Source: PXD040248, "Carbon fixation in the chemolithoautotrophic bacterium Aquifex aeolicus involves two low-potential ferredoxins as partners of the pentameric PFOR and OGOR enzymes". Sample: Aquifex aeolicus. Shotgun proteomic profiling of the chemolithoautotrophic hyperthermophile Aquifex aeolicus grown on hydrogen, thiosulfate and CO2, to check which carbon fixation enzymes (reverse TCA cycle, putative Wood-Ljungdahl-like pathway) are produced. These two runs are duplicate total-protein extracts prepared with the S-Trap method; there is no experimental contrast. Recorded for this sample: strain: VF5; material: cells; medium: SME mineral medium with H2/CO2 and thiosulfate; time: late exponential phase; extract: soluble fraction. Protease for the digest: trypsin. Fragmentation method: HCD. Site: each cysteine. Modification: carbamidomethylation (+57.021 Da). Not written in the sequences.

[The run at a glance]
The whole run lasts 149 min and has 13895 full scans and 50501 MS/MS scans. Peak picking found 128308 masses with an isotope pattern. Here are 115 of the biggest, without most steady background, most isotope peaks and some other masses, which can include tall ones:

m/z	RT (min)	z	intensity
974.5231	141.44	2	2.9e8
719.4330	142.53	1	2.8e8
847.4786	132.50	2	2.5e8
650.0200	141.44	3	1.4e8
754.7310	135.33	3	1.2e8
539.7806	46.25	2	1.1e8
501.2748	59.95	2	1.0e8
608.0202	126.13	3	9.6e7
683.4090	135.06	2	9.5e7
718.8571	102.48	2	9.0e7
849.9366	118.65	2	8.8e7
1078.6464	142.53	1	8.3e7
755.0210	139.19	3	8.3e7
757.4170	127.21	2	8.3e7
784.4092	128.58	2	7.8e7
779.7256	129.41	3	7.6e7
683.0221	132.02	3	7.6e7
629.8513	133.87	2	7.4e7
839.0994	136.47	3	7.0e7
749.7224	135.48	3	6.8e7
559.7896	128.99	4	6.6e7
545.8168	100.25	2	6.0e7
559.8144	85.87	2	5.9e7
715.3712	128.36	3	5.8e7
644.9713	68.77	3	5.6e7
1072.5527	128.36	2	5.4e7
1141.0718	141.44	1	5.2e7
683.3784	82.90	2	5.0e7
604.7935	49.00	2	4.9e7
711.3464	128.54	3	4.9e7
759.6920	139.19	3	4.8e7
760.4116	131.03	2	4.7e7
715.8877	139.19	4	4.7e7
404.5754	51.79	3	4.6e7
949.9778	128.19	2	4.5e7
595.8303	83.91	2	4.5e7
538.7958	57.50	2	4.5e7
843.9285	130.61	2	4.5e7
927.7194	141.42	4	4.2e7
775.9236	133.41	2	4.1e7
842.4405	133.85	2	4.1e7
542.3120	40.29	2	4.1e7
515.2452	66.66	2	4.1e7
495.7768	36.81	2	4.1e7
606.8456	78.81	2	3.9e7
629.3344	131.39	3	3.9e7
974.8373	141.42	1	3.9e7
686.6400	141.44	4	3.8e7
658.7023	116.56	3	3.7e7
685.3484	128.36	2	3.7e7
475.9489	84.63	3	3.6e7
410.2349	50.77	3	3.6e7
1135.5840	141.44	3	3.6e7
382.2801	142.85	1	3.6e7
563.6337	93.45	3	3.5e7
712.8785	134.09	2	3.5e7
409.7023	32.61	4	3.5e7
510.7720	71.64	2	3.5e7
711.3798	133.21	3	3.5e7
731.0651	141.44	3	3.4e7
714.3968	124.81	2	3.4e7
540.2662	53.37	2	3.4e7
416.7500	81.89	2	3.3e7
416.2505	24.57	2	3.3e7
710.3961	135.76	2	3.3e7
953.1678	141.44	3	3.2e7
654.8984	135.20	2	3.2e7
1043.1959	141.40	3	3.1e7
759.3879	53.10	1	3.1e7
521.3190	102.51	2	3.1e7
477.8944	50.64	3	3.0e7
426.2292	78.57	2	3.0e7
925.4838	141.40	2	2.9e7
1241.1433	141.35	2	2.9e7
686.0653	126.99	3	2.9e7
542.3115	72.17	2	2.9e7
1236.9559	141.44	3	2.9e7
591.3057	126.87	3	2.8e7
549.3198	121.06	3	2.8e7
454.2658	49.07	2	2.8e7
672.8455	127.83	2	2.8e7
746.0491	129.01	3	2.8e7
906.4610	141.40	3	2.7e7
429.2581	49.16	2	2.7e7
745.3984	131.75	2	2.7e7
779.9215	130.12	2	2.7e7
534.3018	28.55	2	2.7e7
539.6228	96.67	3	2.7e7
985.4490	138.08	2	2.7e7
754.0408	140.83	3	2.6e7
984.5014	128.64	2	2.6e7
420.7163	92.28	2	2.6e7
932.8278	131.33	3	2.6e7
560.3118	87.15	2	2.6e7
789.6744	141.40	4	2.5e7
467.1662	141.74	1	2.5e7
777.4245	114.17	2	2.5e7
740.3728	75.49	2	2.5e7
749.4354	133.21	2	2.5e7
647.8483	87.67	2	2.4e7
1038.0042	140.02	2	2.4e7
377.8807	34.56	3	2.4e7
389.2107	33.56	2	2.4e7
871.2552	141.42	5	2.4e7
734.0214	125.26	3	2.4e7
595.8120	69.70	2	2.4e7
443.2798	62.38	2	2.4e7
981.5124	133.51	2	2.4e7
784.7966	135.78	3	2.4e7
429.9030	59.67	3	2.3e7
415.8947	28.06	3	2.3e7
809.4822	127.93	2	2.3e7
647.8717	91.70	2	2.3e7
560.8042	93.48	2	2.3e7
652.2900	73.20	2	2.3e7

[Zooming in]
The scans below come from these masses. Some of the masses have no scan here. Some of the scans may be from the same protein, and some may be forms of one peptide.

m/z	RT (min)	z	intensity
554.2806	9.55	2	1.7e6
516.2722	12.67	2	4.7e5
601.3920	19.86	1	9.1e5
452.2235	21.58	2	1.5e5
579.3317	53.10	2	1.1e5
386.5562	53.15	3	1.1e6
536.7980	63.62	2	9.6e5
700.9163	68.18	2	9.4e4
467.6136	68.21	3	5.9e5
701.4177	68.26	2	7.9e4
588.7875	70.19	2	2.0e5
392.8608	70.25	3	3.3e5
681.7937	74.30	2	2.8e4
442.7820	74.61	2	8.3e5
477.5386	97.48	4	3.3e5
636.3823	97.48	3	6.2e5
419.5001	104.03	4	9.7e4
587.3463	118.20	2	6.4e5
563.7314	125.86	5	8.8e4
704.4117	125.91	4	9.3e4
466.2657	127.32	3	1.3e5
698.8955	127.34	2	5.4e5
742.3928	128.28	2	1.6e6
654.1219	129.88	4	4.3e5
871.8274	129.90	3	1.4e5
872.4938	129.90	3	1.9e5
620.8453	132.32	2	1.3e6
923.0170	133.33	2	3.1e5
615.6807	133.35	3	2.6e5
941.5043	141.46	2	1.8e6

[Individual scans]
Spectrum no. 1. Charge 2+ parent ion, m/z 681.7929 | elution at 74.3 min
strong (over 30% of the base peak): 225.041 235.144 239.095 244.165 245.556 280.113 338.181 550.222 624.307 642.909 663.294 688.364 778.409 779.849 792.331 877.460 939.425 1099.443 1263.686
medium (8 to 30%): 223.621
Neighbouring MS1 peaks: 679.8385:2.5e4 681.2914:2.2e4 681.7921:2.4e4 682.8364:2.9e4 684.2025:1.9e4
Proposed peptides: no peptide assigned

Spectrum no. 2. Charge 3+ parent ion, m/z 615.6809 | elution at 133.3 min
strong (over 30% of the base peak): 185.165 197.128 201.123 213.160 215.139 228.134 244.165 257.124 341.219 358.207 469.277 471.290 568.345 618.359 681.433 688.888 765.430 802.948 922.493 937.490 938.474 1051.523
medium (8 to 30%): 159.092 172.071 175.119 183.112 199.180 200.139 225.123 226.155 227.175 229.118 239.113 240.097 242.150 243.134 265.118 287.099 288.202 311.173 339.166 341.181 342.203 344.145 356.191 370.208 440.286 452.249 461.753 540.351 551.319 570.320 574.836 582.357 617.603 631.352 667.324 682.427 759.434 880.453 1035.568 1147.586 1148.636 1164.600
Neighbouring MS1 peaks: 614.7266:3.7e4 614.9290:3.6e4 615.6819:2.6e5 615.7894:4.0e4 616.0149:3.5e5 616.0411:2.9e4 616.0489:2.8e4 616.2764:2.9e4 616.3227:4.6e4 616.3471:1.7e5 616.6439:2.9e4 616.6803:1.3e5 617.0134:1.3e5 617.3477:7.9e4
Proposed peptides:
- VLQQVIINGDFFINPK [0.99]
From: Lipoate-protein ligase A (lplA, O67557)
Explained peaks: {"172.071": "int(NG)", "185.165": "a2", "199.180": "int(II-CO)", "200.139": "int(QV-CO)", "213.160": "b2", "226.155": "y2-H2O", "227.175": "int(II)", "228.134": "int(QV)", "242.150": "int(LQ)", "244.165": "y2", "257.124": "int(QQ)", "287.099": "int(NGD)", "341.181": "y3-NH3", "341.219": "b3", "356.191": "int(QQV)", "358.207": "y3", "370.208": "int(LQQ)", "440.286": "int(VIIN)", "452.249": "b4-NH3", "469.277": "b4", "471.290": "y4", "540.351": "a5", "551.319": "b5-NH3", "568.345": "b5", "618.359": "y5", "681.433": "b6", "688.888": "y12^2", "765.430": "y6", "880.453": "y7", "937.490": "y8", "1051.523": "y9", "1147.586": "y10-NH3", "1164.600": "y10"}

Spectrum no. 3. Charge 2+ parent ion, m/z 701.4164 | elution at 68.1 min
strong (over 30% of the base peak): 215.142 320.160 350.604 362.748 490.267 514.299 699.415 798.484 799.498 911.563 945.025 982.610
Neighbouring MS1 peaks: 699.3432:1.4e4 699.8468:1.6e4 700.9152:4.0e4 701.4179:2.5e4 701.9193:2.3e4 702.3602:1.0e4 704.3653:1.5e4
Proposed peptides:
- VGYVAIVGKPNVGK isolated at M+1 [0.90]
From: GTPase Era (era, O67800)
Explained peaks: {"320.160": "b3", "490.267": "b5", "514.299": "y5", "699.415": "y7", "798.484": "y8", "911.563": "y9", "982.610": "y10"}

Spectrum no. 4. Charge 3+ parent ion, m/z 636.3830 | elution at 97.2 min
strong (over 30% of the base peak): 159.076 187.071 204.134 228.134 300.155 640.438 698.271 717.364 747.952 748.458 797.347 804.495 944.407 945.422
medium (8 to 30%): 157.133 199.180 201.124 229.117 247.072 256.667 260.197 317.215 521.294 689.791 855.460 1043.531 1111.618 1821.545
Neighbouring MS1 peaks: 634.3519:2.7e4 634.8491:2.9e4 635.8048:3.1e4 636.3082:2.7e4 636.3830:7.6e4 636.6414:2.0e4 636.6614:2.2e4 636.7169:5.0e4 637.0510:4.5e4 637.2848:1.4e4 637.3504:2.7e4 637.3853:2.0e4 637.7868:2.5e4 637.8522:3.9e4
Proposed peptides:
- GEIIVDRENLKPIIIGK [0.90]
From: GTPase Era (era, O67800)
Explained peaks: {"159.076": "a2", "187.071": "b2", "204.134": "y2", "228.134": "int(NL)", "300.155": "b3", "317.215": "y3", "640.438": "y6", "747.952": "y13^2", "748.458": "y13^2 M+1", "804.495": "y14^2"}

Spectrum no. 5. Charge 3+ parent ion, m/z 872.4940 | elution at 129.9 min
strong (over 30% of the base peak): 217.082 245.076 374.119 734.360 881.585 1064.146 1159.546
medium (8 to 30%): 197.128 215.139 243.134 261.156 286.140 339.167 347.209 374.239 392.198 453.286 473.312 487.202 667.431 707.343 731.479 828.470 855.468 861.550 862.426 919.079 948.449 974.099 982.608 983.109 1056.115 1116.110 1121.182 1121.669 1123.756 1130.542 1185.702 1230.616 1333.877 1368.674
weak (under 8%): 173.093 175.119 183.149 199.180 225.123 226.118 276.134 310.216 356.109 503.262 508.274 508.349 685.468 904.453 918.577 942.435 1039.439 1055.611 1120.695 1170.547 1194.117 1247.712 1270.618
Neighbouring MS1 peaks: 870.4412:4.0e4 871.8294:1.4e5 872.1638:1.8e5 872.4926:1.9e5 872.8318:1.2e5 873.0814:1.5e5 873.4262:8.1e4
Proposed peptides:
- DEEIYQNFIKPLNKPVIVVINK isolated at M+2 [0.99]
From: GTPase Era (era, O67800)
Explained peaks: {"197.128": "int(PV)", "215.139": "int(EI-CO)", "217.082": "a2", "225.123": "int(EI-H2O)", "243.134": "int(EI)", "245.076": "b2", "261.156": "y2", "356.109": "b3-H2O", "374.119": "b3", "374.239": "y3", "453.286": "int(KPLN)", "473.312": "y4", "487.202": "b4", "503.262": "int(QNFI)", "508.349": "int(PVIVV)", "667.431": "y12^2", "685.468": "y6", "731.479": "y13^2", "861.550": "y15^2", "881.585": "y8", "918.577": "y16^2", "919.079": "y16^2 M+1", "974.099": "y17-NH3^2", "982.608": "y17^2", "983.109": "y17^2 M+1", "1039.439": "b8", "1055.611": "y18-NH3^2", "1056.115": "y18-NH3^2 M+1", "1064.146": "y18^2", "1120.695": "y19^2", "1333.877": "y12"}

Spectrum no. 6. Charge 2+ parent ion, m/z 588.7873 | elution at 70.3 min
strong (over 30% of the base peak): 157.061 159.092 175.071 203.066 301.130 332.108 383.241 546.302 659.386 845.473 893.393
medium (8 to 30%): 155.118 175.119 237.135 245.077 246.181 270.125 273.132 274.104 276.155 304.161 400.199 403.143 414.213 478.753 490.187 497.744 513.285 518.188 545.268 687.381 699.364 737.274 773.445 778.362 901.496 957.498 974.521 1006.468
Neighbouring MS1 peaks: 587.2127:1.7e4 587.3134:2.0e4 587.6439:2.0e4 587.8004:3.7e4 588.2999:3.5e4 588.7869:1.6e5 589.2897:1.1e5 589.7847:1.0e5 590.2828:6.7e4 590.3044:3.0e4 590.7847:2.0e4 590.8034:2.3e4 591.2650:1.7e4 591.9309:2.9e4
Proposed peptides:
- SDEWIYHVK [0.99]
From: Lipoate-protein ligase A (lplA, O67557)
Explained peaks: {"159.092": "W immonium", "175.071": "a2", "203.066": "b2", "237.135": "int(HV)", "245.077": "int(DE)", "246.181": "y2", "301.130": "int(YH)", "332.108": "b3", "383.241": "y3", "400.199": "int(YHV)", "414.213": "int(IYH)", "478.753": "y7-H2O^2", "513.285": "int(IYHV)", "518.188": "b4", "545.268": "y8^2", "546.302": "y4", "659.386": "y5", "845.473": "y6", "957.498": "y7-NH3", "974.521": "y7"}

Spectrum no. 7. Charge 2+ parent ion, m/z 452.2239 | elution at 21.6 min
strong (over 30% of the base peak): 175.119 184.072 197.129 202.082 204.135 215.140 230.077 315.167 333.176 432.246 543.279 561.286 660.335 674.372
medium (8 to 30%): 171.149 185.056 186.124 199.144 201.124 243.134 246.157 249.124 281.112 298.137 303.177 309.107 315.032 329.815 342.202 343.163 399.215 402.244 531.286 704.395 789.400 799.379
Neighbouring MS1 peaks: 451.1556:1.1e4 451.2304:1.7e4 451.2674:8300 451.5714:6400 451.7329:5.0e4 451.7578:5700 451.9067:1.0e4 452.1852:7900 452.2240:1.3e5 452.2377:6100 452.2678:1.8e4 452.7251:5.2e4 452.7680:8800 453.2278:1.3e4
Proposed peptides:
- NDIEVEGK [0.99]
From: Lipoate-protein ligase A (lplA, O67557)
Explained peaks: {"186.124": "y2-H2O", "202.082": "a2", "204.135": "y2", "215.140": "int(IE-CO)", "230.077": "b2", "243.134": "int(IE)", "315.167": "a3", "333.176": "y3", "342.202": "int(IEV)", "343.163": "b3", "432.246": "y4", "543.279": "y5-H2O", "561.286": "y5", "674.372": "y6", "789.400": "y7"}

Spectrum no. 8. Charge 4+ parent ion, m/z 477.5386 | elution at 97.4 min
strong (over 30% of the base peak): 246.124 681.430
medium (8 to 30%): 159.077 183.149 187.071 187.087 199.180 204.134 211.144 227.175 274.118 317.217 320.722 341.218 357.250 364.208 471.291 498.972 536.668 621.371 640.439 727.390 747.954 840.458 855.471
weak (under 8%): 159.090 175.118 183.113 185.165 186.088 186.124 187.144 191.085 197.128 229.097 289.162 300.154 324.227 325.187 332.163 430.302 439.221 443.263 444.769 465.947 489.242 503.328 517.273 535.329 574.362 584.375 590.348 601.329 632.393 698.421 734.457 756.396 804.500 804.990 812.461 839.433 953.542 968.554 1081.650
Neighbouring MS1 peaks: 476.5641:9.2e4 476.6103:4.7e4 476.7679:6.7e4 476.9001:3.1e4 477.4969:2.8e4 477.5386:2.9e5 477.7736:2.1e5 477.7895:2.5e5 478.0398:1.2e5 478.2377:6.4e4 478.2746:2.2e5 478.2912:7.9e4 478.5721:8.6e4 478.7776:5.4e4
The same neutral mass as scan 4, at another charge and at about the same time. The peaks in common include that scan's b2, b3, y2, y3, y6, y13^2 and y14^2.
Proposed peptides:
- GEIIVDRENLKPIIIGK [0.99]
From: GTPase Era (era, O67800)
Explained peaks: {"159.077": "a2", "186.124": "y2-H2O", "187.071": "b2", "204.134": "y2", "300.154": "b3", "317.217": "y3", "320.722": "y6^2", "324.227": "int(PII)", "430.302": "y4", "465.947": "y12^3", "498.972": "y13^3", "536.668": "y14^3", "574.362": "y15^3", "632.393": "y11-NH3^2", "640.439": "y6", "698.421": "y12^2", "747.954": "y13^2", "804.500": "y14^2"}
Probably co-isolated: SWPINPLK (2+, m/z 477.77): b2 274.118, y3 357.250, y4 471.291, y5 584.375, y6 681.430

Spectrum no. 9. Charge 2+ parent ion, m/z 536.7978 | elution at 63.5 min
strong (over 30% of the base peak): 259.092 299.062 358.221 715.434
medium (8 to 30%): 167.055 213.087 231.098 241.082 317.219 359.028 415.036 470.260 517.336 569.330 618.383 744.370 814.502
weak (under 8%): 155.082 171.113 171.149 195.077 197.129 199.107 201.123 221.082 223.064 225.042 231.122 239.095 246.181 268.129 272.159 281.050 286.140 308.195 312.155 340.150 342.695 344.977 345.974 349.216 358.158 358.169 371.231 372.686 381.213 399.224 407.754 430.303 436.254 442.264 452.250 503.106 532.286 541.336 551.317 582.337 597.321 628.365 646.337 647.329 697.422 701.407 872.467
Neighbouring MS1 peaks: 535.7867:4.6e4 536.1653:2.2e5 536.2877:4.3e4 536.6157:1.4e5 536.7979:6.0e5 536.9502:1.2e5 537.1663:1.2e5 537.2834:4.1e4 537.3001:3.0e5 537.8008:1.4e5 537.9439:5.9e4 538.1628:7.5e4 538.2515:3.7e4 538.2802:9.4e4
Proposed peptides:
- EEVPTSIAVK [0.99]
From: GTPase Era (era, O67800)
Explained peaks: {"171.113": "int(AV)", "197.129": "int(VP)", "199.107": "int(PT)", "201.123": "int(SI)", "231.098": "a2", "241.082": "b2-H2O", "246.181": "y2", "259.092": "b2", "268.129": "int(PTS-H2O)", "272.159": "int(SIA)", "286.140": "int(PTS)", "317.219": "y3", "340.150": "b3-H2O", "349.216": "y7-H2O^2", "358.158": "b3", "358.221": "y7^2", "371.231": "int(SIAV)", "399.224": "int(PTSI)", "407.754": "y8^2", "430.303": "y4", "470.260": "int(PTSIA)", "517.336": "y5", "569.330": "int(PTSIAV)", "618.383": "y6", "697.422": "y7-H2O", "715.434": "y7", "814.502": "y8"}

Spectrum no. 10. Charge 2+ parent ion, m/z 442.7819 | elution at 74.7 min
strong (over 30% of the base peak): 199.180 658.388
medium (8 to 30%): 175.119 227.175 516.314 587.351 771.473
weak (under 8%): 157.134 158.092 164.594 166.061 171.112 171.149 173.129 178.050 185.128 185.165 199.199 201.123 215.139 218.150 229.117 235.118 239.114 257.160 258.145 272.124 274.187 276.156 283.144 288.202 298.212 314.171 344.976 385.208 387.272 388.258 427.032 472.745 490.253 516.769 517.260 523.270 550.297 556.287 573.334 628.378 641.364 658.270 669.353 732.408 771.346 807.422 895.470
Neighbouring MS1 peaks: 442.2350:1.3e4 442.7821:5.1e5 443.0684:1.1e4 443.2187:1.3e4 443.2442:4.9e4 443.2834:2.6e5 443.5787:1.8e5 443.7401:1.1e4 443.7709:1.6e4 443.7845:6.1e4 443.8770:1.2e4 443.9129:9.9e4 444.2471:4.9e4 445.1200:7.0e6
Proposed peptides:
- LLAAEIVR [0.99]
From: GTPase Era (era, O67800)
Explained peaks: {"157.134": "int(LA-CO)", "158.092": "y1-NH3", "175.119": "y1", "185.128": "int(LA)", "199.180": "a2", "227.175": "b2", "257.160": "y2-NH3", "272.124": "int(AAE)", "274.187": "y2", "298.212": "b3", "314.171": "int(AEI)", "385.208": "int(LAAE)", "387.272": "y3", "516.314": "y4", "587.351": "y5", "641.364": "y6-NH3", "658.388": "y6", "771.473": "y7"}

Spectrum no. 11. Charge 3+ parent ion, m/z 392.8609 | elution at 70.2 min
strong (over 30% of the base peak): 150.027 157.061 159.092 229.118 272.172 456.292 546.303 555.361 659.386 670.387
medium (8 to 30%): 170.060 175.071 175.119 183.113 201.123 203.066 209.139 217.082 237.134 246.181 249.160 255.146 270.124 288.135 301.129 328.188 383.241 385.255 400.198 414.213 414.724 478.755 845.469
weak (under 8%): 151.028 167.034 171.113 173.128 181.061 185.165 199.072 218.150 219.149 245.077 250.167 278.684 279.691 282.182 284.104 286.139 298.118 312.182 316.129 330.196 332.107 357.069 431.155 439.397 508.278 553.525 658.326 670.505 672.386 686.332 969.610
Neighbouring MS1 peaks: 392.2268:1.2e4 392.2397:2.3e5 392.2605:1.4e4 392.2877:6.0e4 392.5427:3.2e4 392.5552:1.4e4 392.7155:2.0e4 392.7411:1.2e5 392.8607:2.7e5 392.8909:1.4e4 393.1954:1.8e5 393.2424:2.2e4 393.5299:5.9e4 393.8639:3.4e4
Same neutral mass as scan 6, at another charge and at about the same time. Shared peaks include scan 6's b2, b3, y2, y3, y4, y5 and y6.
Proposed peptides:
- SDEWIYHVK [0.99]
From: Lipoate-protein ligase A (lplA, O67557)
Explained peaks: {"159.092": "W immonium", "175.071": "a2", "203.066": "b2", "246.181": "y2", "330.196": "y5^2", "332.107": "b3", "383.241": "y3", "400.198": "int(YHV)", "414.213": "int(IYH)", "414.724": "y6-NH3^2", "431.155": "int(DEW)", "478.755": "y7-H2O^2", "546.303": "y4", "659.386": "y5", "845.469": "y6"}
Probably co-isolated: IDVAIPR (2+, m/z 392.24): y1 175.119, b2 229.118, y2 272.172, b3 328.188, y3 385.255, y4 456.292, y5 555.361, y6 670.387

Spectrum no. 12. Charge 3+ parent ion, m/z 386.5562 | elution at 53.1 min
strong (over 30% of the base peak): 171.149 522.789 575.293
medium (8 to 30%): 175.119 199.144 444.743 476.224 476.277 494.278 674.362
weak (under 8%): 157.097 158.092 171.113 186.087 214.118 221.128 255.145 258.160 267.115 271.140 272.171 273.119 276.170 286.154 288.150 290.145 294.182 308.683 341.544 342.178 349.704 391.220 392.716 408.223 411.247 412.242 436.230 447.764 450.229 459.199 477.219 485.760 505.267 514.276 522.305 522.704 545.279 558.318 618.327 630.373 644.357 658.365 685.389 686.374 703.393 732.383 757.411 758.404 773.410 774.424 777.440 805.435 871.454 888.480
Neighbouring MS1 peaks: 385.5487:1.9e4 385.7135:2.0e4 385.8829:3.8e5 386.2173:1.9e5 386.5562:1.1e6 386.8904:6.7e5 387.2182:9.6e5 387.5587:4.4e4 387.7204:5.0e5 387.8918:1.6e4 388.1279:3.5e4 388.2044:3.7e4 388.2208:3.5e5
Proposed peptides:
- LGVNAQFRPR [0.99]
From: Lipoate-protein ligase A (lplA, O67557)
Explained peaks: {"157.097": "int(GV)", "158.092": "y1-NH3", "171.113": "b2", "175.119": "y1", "186.087": "int(NA)", "214.118": "int(VN)", "255.145": "y2-NH3", "271.140": "int(GVN)", "272.171": "y2", "342.178": "int(GVNA)", "411.247": "y3-NH3", "436.230": "y7-NH3^2", "444.743": "y7^2", "485.760": "y8-NH3^2", "494.278": "y8^2", "514.276": "y9-NH3^2", "522.789": "y9^2", "558.318": "y4-NH3", "686.374": "y5-NH3", "703.393": "y5", "757.411": "y6-NH3", "871.454": "y7-NH3", "888.480": "y7"}

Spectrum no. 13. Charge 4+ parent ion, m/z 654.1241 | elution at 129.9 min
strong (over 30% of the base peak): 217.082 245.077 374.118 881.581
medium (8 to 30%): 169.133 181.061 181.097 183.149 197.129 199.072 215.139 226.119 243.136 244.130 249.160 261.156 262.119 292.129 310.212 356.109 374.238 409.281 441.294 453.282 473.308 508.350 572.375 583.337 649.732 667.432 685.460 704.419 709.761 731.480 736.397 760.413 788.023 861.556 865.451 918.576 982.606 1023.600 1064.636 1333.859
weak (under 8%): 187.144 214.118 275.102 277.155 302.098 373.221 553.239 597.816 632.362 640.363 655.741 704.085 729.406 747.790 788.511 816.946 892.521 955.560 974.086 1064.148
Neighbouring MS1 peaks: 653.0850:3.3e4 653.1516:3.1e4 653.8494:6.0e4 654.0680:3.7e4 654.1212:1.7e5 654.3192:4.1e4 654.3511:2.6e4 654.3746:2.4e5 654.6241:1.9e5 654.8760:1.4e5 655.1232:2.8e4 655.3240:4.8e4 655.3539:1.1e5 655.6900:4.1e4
Proposed peptides:
- DEEIYQNFIKPLNKPVIVVINK [0.99]
From: GTPase Era (era, O67800)
Explained peaks: {"169.133": "int(PV-CO)", "197.129": "int(PV)", "215.139": "int(EI-CO)", "217.082": "a2", "243.136": "int(EI)", "244.130": "y2-NH3", "245.077": "b2", "249.160": "int(IY-CO)", "261.156": "y2", "262.119": "int(NF)", "277.155": "int(IY)", "292.129": "int(YQ)", "310.212": "int(PVI)", "356.109": "b3-H2O", "374.118": "b3", "374.238": "y3", "409.281": "int(PVIV)", "441.294": "y8^2", "453.282": "int(KPLN)", "473.308": "y4", "508.350": "int(PVIVV)", "553.239": "int(YQNF)", "572.375": "y5", "667.432": "y12^2", "685.460": "y6", "709.761": "y18^3", "731.480": "y13^2", "788.023": "y14^2", "861.556": "y15^2", "881.581": "y8", "918.576": "y16^2", "974.086": "y17-NH3^2", "982.606": "y17^2", "1333.859": "y12"}

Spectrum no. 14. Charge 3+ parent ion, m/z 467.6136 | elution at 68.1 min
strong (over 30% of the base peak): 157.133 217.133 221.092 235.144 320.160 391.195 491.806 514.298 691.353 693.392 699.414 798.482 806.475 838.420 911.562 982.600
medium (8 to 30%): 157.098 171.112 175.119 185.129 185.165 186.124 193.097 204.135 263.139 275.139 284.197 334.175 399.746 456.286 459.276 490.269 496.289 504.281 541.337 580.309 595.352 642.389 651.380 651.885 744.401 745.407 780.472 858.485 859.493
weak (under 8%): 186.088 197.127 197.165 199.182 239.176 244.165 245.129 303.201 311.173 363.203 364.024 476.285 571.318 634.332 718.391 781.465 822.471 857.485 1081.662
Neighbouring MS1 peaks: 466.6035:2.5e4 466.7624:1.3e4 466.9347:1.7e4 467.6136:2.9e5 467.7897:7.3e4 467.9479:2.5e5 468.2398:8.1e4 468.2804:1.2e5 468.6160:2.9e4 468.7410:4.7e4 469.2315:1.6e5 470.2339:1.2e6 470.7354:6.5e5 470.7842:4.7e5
Proposed peptides:
- VGYVAIVGKPNVGK [0.99]
From: GTPase Era (era, O67800)
Explained peaks: {"157.098": "b2", "157.133": "int(AI-CO)", "171.112": "int(VA)", "185.129": "int(AI)", "186.124": "y2-H2O", "193.097": "int(GY-CO)", "204.135": "y2", "221.092": "int(GY)", "235.144": "int(YV-CO)", "263.139": "int(YV)", "284.197": "int(VAI)", "303.201": "y3", "311.173": "int(PNV)", "320.160": "b3", "334.175": "int(YVA)", "391.195": "int(GYVA)", "399.746": "y8^2", "456.286": "y9^2", "490.269": "b5", "491.806": "y10^2", "514.298": "y5", "541.337": "y11^2", "642.389": "y6", "651.380": "y13^2", "651.885": "y13^2 M+1", "699.414": "y7", "781.465": "y8-NH3", "798.482": "y8", "911.562": "y9", "982.600": "y10", "1081.662": "y11"}

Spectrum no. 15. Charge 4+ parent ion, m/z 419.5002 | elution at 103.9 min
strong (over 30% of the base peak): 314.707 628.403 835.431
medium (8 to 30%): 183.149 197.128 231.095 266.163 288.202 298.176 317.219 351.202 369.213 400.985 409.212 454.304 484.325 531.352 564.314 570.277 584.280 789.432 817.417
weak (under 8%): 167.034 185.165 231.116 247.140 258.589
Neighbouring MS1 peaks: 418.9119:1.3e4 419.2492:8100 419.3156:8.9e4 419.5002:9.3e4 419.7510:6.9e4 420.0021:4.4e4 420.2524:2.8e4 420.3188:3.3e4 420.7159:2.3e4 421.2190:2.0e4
Proposed peptides:
- KHPELTEIVPISALK [0.90]
From: GTPase Era (era, O67800)
Explained peaks: {"197.128": "int(VP)", "266.163": "b2", "298.176": "int(PIS)", "314.707": "y6^2", "369.213": "int(PISA)", "409.212": "b7-H2O^2", "531.352": "y5", "564.314": "b10-NH3^2", "570.277": "int(PELTE)", "628.403": "y6", "817.417": "b7-H2O", "835.431": "b7"}

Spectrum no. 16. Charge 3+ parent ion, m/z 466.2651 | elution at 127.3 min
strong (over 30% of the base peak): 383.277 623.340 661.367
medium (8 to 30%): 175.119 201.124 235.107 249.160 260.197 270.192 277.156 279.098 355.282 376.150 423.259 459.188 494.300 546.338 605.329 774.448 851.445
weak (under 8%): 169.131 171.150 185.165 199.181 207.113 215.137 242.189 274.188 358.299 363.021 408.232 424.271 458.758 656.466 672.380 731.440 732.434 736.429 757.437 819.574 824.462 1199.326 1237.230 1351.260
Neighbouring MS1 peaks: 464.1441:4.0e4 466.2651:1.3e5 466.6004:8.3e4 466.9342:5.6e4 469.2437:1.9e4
Proposed peptides:
- RLIYDLEAYLK [0.99]
From: Lipoate-protein ligase A (lplA, O67557)
Explained peaks: {"207.113": "int(AY-CO)", "235.107": "int(AY)", "249.160": "int(IY-CO)", "260.197": "y2", "270.192": "b2", "277.156": "int(IY)", "279.098": "int(YD)", "355.282": "a3", "383.277": "b3", "423.259": "y3", "494.300": "y4", "546.338": "b4", "605.329": "y5-H2O", "623.340": "y5", "661.367": "b5", "736.429": "y6", "774.448": "b6", "851.445": "y7"}

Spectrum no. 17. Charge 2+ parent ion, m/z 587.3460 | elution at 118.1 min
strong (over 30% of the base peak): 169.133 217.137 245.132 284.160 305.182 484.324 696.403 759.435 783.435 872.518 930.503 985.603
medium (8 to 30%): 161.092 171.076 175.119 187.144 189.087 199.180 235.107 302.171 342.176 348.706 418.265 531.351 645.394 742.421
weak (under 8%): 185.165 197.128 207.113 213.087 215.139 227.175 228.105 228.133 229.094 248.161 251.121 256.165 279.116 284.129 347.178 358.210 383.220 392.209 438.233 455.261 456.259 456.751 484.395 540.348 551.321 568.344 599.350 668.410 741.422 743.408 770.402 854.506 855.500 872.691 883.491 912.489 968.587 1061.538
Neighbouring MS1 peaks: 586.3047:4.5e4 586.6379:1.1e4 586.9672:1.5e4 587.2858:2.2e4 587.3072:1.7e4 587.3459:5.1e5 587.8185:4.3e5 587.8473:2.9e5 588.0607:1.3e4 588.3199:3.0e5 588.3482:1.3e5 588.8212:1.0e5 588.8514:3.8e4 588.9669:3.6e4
Proposed peptides:
- STLLNNLLGTK [0.99]
From: GTPase Era (era, O67800)
Explained peaks: {"161.092": "a2", "171.076": "b2-H2O", "187.144": "int(TL-CO)", "189.087": "b2", "197.128": "int(TL-H2O)", "199.180": "int(LL-CO)", "215.139": "int(TL)", "227.175": "int(LL)", "228.133": "int(LN)", "229.094": "int(NN)", "248.161": "y2", "284.160": "b3-H2O", "302.171": "b3", "305.182": "y3", "342.176": "int(LNN)", "418.265": "y4", "455.261": "int(LLNN)", "531.351": "y5", "645.394": "y6", "741.422": "y7-H2O", "759.435": "y7", "854.506": "y8-H2O", "855.500": "y8-NH3", "872.518": "y8", "985.603": "y9"}
Probably co-isolated: LMFSPDPLVR (2+, m/z 587.82): y1 175.119, b2 245.132, y4 484.324, y5 599.350, y6 696.403, y7 783.435, y8 930.503, y9 1061.538

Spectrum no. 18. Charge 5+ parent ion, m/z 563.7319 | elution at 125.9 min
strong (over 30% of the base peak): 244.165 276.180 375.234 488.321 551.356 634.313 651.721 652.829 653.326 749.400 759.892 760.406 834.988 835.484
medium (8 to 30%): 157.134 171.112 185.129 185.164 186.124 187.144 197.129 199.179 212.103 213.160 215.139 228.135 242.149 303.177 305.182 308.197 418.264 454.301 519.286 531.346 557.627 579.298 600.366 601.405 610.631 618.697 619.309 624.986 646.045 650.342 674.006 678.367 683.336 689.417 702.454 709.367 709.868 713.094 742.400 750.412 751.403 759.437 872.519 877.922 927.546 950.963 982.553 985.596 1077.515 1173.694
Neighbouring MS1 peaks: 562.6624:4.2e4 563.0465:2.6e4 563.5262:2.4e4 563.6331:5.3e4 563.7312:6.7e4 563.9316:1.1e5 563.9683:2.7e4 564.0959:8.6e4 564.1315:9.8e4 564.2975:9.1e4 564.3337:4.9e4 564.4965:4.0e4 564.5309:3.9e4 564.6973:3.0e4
Relative to scan 17, this peptide measures about 1640.95 Da heavier. The peaks in common include scan 17's y3, y4, y5, y7, y8 and y9.
Proposed peptides:
- MKVGYVAIVGKPNVGKSTLLNNLLGTK [0.99]
From: GTPase Era (era, O67800)
Explained peaks: {"305.182": "y3", "418.264": "y4", "531.346": "y5", "579.298": "b5", "618.697": "y18^3", "651.721": "y19^3", "678.367": "b6", "689.417": "y20^3", "713.094": "y21^3", "742.400": "y7-NH3", "749.400": "b7", "759.437": "y7", "834.988": "y16^2", "835.484": "y16^2 M+1", "872.519": "y8", "927.546": "y18^2", "985.596": "y9", "1173.694": "y11"}

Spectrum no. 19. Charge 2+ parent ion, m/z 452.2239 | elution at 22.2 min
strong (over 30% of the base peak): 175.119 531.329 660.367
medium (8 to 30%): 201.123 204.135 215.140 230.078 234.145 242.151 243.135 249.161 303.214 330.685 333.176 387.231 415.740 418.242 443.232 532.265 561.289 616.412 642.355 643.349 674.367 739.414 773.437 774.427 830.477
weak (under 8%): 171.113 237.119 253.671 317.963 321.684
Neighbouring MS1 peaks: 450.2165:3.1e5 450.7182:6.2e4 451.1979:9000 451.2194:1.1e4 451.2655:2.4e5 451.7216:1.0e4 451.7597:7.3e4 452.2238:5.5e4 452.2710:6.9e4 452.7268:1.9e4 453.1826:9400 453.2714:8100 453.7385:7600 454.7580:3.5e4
Same precursor as scan 7. Recurring here: that scan's b2, y2, y3, y5 and y6.
Proposed peptides:
- NDIEVEGK [0.90]
From: Lipoate-protein ligase A (lplA, O67557)
Explained peaks: {"204.135": "y2", "230.078": "b2", "333.176": "y3", "561.289": "y5", "674.367": "y6"}

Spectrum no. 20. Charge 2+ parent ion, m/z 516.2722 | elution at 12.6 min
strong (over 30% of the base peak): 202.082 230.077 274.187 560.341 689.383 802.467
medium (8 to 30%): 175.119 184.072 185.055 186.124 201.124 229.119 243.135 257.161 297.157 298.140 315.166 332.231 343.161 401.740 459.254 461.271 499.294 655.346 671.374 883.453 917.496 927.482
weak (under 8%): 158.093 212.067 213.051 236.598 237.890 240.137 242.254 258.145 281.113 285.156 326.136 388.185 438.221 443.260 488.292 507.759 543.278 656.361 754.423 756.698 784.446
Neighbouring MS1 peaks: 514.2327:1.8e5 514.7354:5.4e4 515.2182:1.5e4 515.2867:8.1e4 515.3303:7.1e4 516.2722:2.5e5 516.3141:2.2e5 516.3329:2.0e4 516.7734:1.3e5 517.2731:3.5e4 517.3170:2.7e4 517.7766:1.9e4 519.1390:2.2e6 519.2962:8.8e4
Compared with scan 7, this peptide measures about 128.10 Da heavier. Shared peaks include scan 7's b2 and b3. Moved by the same mass: scan 7's y2 to 332.231 (y3 here), y3 to 461.271 (y4 here), y4 to 560.341 (y5 here), y5 to 689.383 (y6 here), y6 to 802.467 (y7 here).
Proposed peptides:
- NDIEVEGKK [0.99]
From: Lipoate-protein ligase A (lplA, O67557)
Explained peaks: {"186.124": "int(GK)", "201.124": "int(DI-CO)", "202.082": "a2", "212.067": "b2-H2O", "213.051": "b2-NH3", "229.119": "int(DI)", "230.077": "b2", "243.135": "int(IE)", "315.166": "a3", "326.136": "b3-NH3", "332.231": "y3", "343.161": "b3", "401.740": "y7^2", "443.260": "y4-H2O", "459.254": "y8^2", "461.271": "y4", "507.759": "precursor-NH3^2", "560.341": "y5", "671.374": "y6-H2O", "689.383": "y6", "802.467": "y7", "917.496": "y8"}

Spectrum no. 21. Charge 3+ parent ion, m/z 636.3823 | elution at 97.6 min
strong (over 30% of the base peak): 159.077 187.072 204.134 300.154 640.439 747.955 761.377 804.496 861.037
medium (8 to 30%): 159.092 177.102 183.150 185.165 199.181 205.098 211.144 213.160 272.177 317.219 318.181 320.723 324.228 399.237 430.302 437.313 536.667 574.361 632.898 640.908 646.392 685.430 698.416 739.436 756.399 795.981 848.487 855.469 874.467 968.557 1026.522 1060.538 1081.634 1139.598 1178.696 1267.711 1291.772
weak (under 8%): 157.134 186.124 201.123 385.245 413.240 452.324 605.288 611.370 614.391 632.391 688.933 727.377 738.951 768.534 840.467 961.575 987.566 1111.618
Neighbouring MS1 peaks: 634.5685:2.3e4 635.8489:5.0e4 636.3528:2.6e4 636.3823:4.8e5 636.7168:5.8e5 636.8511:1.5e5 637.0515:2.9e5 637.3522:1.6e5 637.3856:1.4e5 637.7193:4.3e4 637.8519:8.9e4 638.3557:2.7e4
The same neutral mass as scan 8, in a different charge state and at about the same time. Recurring here: that scan's y4, y6, y6^2, y12^2, y13^2, y14^2, y14^3 and y15^3.
Proposed peptides:
- GEIIVDRENLKPIIIGK [0.99]
From: GTPase Era (era, O67800)
Explained peaks: {"159.077": "a2", "183.150": "int(PI-CO)", "186.124": "y2-H2O", "187.072": "b2", "204.134": "y2", "211.144": "int(PI)", "300.154": "b3", "317.219": "y3", "320.723": "y6^2", "324.228": "int(PII)", "385.245": "a4", "413.240": "b4", "430.302": "y4", "437.313": "int(PIII)", "452.324": "int(LKPI)", "536.667": "y14^3", "574.361": "y15^3", "632.391": "y11-NH3^2", "632.898": "y11-NH3^2 M+1", "640.439": "y6", "640.908": "y11^2", "698.416": "y12^2", "738.951": "y13-H2O^2", "747.955": "y13^2", "768.534": "y7", "795.981": "y14-NH3^2", "804.496": "y14^2", "861.037": "y15^2", "1026.522": "b9", "1111.618": "a10", "1139.598": "b10", "1267.711": "b11"}
Probably co-isolated: VLWIGVSEGANK (2+, m/z 636.85): b2 213.160, b3 399.237, y6 605.288, y8 761.377, y9 874.467, y10 1060.538

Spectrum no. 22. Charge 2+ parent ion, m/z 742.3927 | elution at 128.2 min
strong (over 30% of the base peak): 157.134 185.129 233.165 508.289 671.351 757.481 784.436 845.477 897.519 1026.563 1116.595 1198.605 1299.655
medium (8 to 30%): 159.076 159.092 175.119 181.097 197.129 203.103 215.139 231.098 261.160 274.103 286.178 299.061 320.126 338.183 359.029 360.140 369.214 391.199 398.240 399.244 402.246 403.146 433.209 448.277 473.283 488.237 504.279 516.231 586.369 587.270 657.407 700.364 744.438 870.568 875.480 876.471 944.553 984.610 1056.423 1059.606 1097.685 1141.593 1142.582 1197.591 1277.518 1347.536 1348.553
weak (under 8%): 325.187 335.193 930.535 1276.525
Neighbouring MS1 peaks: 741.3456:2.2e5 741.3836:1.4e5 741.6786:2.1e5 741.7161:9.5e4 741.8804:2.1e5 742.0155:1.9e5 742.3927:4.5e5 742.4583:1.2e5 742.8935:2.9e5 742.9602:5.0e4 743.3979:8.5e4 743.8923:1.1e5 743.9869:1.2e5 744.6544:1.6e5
Proposed peptides:
- AITGDEILYGIYR [0.99]
From: Lipoate-protein ligase A (lplA, O67557)
Explained peaks: {"157.134": "a2", "159.076": "int(TG)", "175.119": "y1", "185.129": "b2", "197.129": "int(IT-H2O)", "215.139": "int(IT)", "274.103": "int(TGD)", "286.178": "b3", "325.187": "b4-H2O", "338.183": "y2", "403.146": "int(TGDE)", "508.289": "y4", "587.270": "b6", "671.351": "y5", "784.436": "y6", "897.519": "y7", "1026.563": "y8", "1141.593": "y9", "1198.605": "y10", "1299.655": "y11"}
Probably co-isolated: DYYRAEEEYGAMSAIAGAVR (3+, m/z 741.34): y4 402.246, y5 473.283, y6 586.369, y7 657.407, y8 744.438, y9 875.480, b8 1056.423

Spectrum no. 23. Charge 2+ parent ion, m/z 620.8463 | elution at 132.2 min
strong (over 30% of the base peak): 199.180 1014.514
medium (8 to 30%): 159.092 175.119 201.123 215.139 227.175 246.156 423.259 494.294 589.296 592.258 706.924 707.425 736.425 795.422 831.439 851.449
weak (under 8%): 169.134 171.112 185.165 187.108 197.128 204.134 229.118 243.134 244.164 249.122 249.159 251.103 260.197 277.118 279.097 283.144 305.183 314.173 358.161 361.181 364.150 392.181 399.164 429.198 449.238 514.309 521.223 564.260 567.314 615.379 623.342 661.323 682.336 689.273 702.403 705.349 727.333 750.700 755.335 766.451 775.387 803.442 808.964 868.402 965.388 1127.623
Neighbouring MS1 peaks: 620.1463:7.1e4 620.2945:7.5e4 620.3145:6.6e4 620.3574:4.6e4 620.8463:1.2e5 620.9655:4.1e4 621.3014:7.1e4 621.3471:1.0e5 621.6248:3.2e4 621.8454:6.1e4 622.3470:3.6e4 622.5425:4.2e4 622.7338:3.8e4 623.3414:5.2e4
Compared with scan 16, the neutral mass is about 156.10 Da lighter. Recurring here: scan 16's y2, y3, y4, y5, y6 and y7. Moved by the same mass: scan 16's b3 to 227.175 (b2 here).
Proposed peptides:
- LIYDLEAYLK [0.99]
From: Lipoate-protein ligase A (lplA, O67557)
Explained peaks: {"199.180": "a2", "201.123": "int(DL-CO)", "215.139": "int(LE-CO)", "227.175": "b2", "229.118": "int(DL)", "243.134": "int(LE)", "251.103": "int(YD-CO)", "260.197": "y2", "279.097": "int(YD)", "314.173": "int(LEA)", "358.161": "int(DLE)", "364.150": "int(EAY)", "392.181": "int(IYD)", "423.259": "y3", "429.198": "int(DLEA)", "494.294": "y4", "521.223": "int(YDLE)", "623.342": "y5", "736.425": "y6", "851.449": "y7", "1014.514": "y8"}
Probably co-isolated: MHDGFTFEVLDVYTGK (3+, m/z 620.29): y2 204.134, y3 305.183, y5 567.314, y6 682.336, b6 689.273, y7 795.422, b8 965.388

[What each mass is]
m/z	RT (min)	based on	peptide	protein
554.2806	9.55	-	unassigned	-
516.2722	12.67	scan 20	NDIEVEGKK	lplA
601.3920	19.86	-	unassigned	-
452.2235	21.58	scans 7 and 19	NDIEVEGK	lplA
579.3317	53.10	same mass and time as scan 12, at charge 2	LGVNAQFRPR	lplA
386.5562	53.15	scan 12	LGVNAQFRPR	lplA
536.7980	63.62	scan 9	EEVPTSIAVK	era
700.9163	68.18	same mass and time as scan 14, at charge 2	VGYVAIVGKPNVGK	era
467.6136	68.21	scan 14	VGYVAIVGKPNVGK	era
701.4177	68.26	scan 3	VGYVAIVGKPNVGK isolated at M+1	era
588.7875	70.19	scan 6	SDEWIYHVK	lplA
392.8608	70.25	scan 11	SDEWIYHVK	lplA
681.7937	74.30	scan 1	unassigned	-
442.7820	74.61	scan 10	LLAAEIVR	era
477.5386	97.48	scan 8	GEIIVDRENLKPIIIGK	era
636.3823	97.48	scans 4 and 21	GEIIVDRENLKPIIIGK	era
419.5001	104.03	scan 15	KHPELTEIVPISALK	era
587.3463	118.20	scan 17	STLLNNLLGTK	era
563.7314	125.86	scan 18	MKVGYVAIVGKPNVGKSTLLNNLLGTK	era
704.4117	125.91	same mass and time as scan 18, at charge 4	MKVGYVAIVGKPNVGKSTLLNNLLGTK	era
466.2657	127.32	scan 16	RLIYDLEAYLK	lplA
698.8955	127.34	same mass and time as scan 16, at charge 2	RLIYDLEAYLK	lplA
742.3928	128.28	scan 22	AITGDEILYGIYR	lplA
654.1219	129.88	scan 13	DEEIYQNFIKPLNKPVIVVINK	era
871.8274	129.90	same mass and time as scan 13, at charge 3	DEEIYQNFIKPLNKPVIVVINK	era
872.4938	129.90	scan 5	DEEIYQNFIKPLNKPVIVVINK isolated at M+2	era
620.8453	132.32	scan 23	LIYDLEAYLK	lplA
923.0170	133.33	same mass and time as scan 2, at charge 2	VLQQVIINGDFFINPK	lplA
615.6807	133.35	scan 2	VLQQVIINGDFFINPK	lplA
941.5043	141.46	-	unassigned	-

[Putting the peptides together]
- Scans 2, 6, 7, 11, 12, 16, 19, 20, 22 and 23: 8 peptides of Lipoate-protein ligase A (lplA, O67557). These scans cover residues 182-200, 305-313, 315-327 and 345-371 of its 788 residues.
- Scans 3, 4, 5, 8, 9, 10, 13, 14, 15, 17, 18 and 21: 8 peptides of GTPase Era (era, O67800). These scans cover residues 1-27, 103-124, 144-158, 192-199, 208-217 and 235-251 of its 301 residues.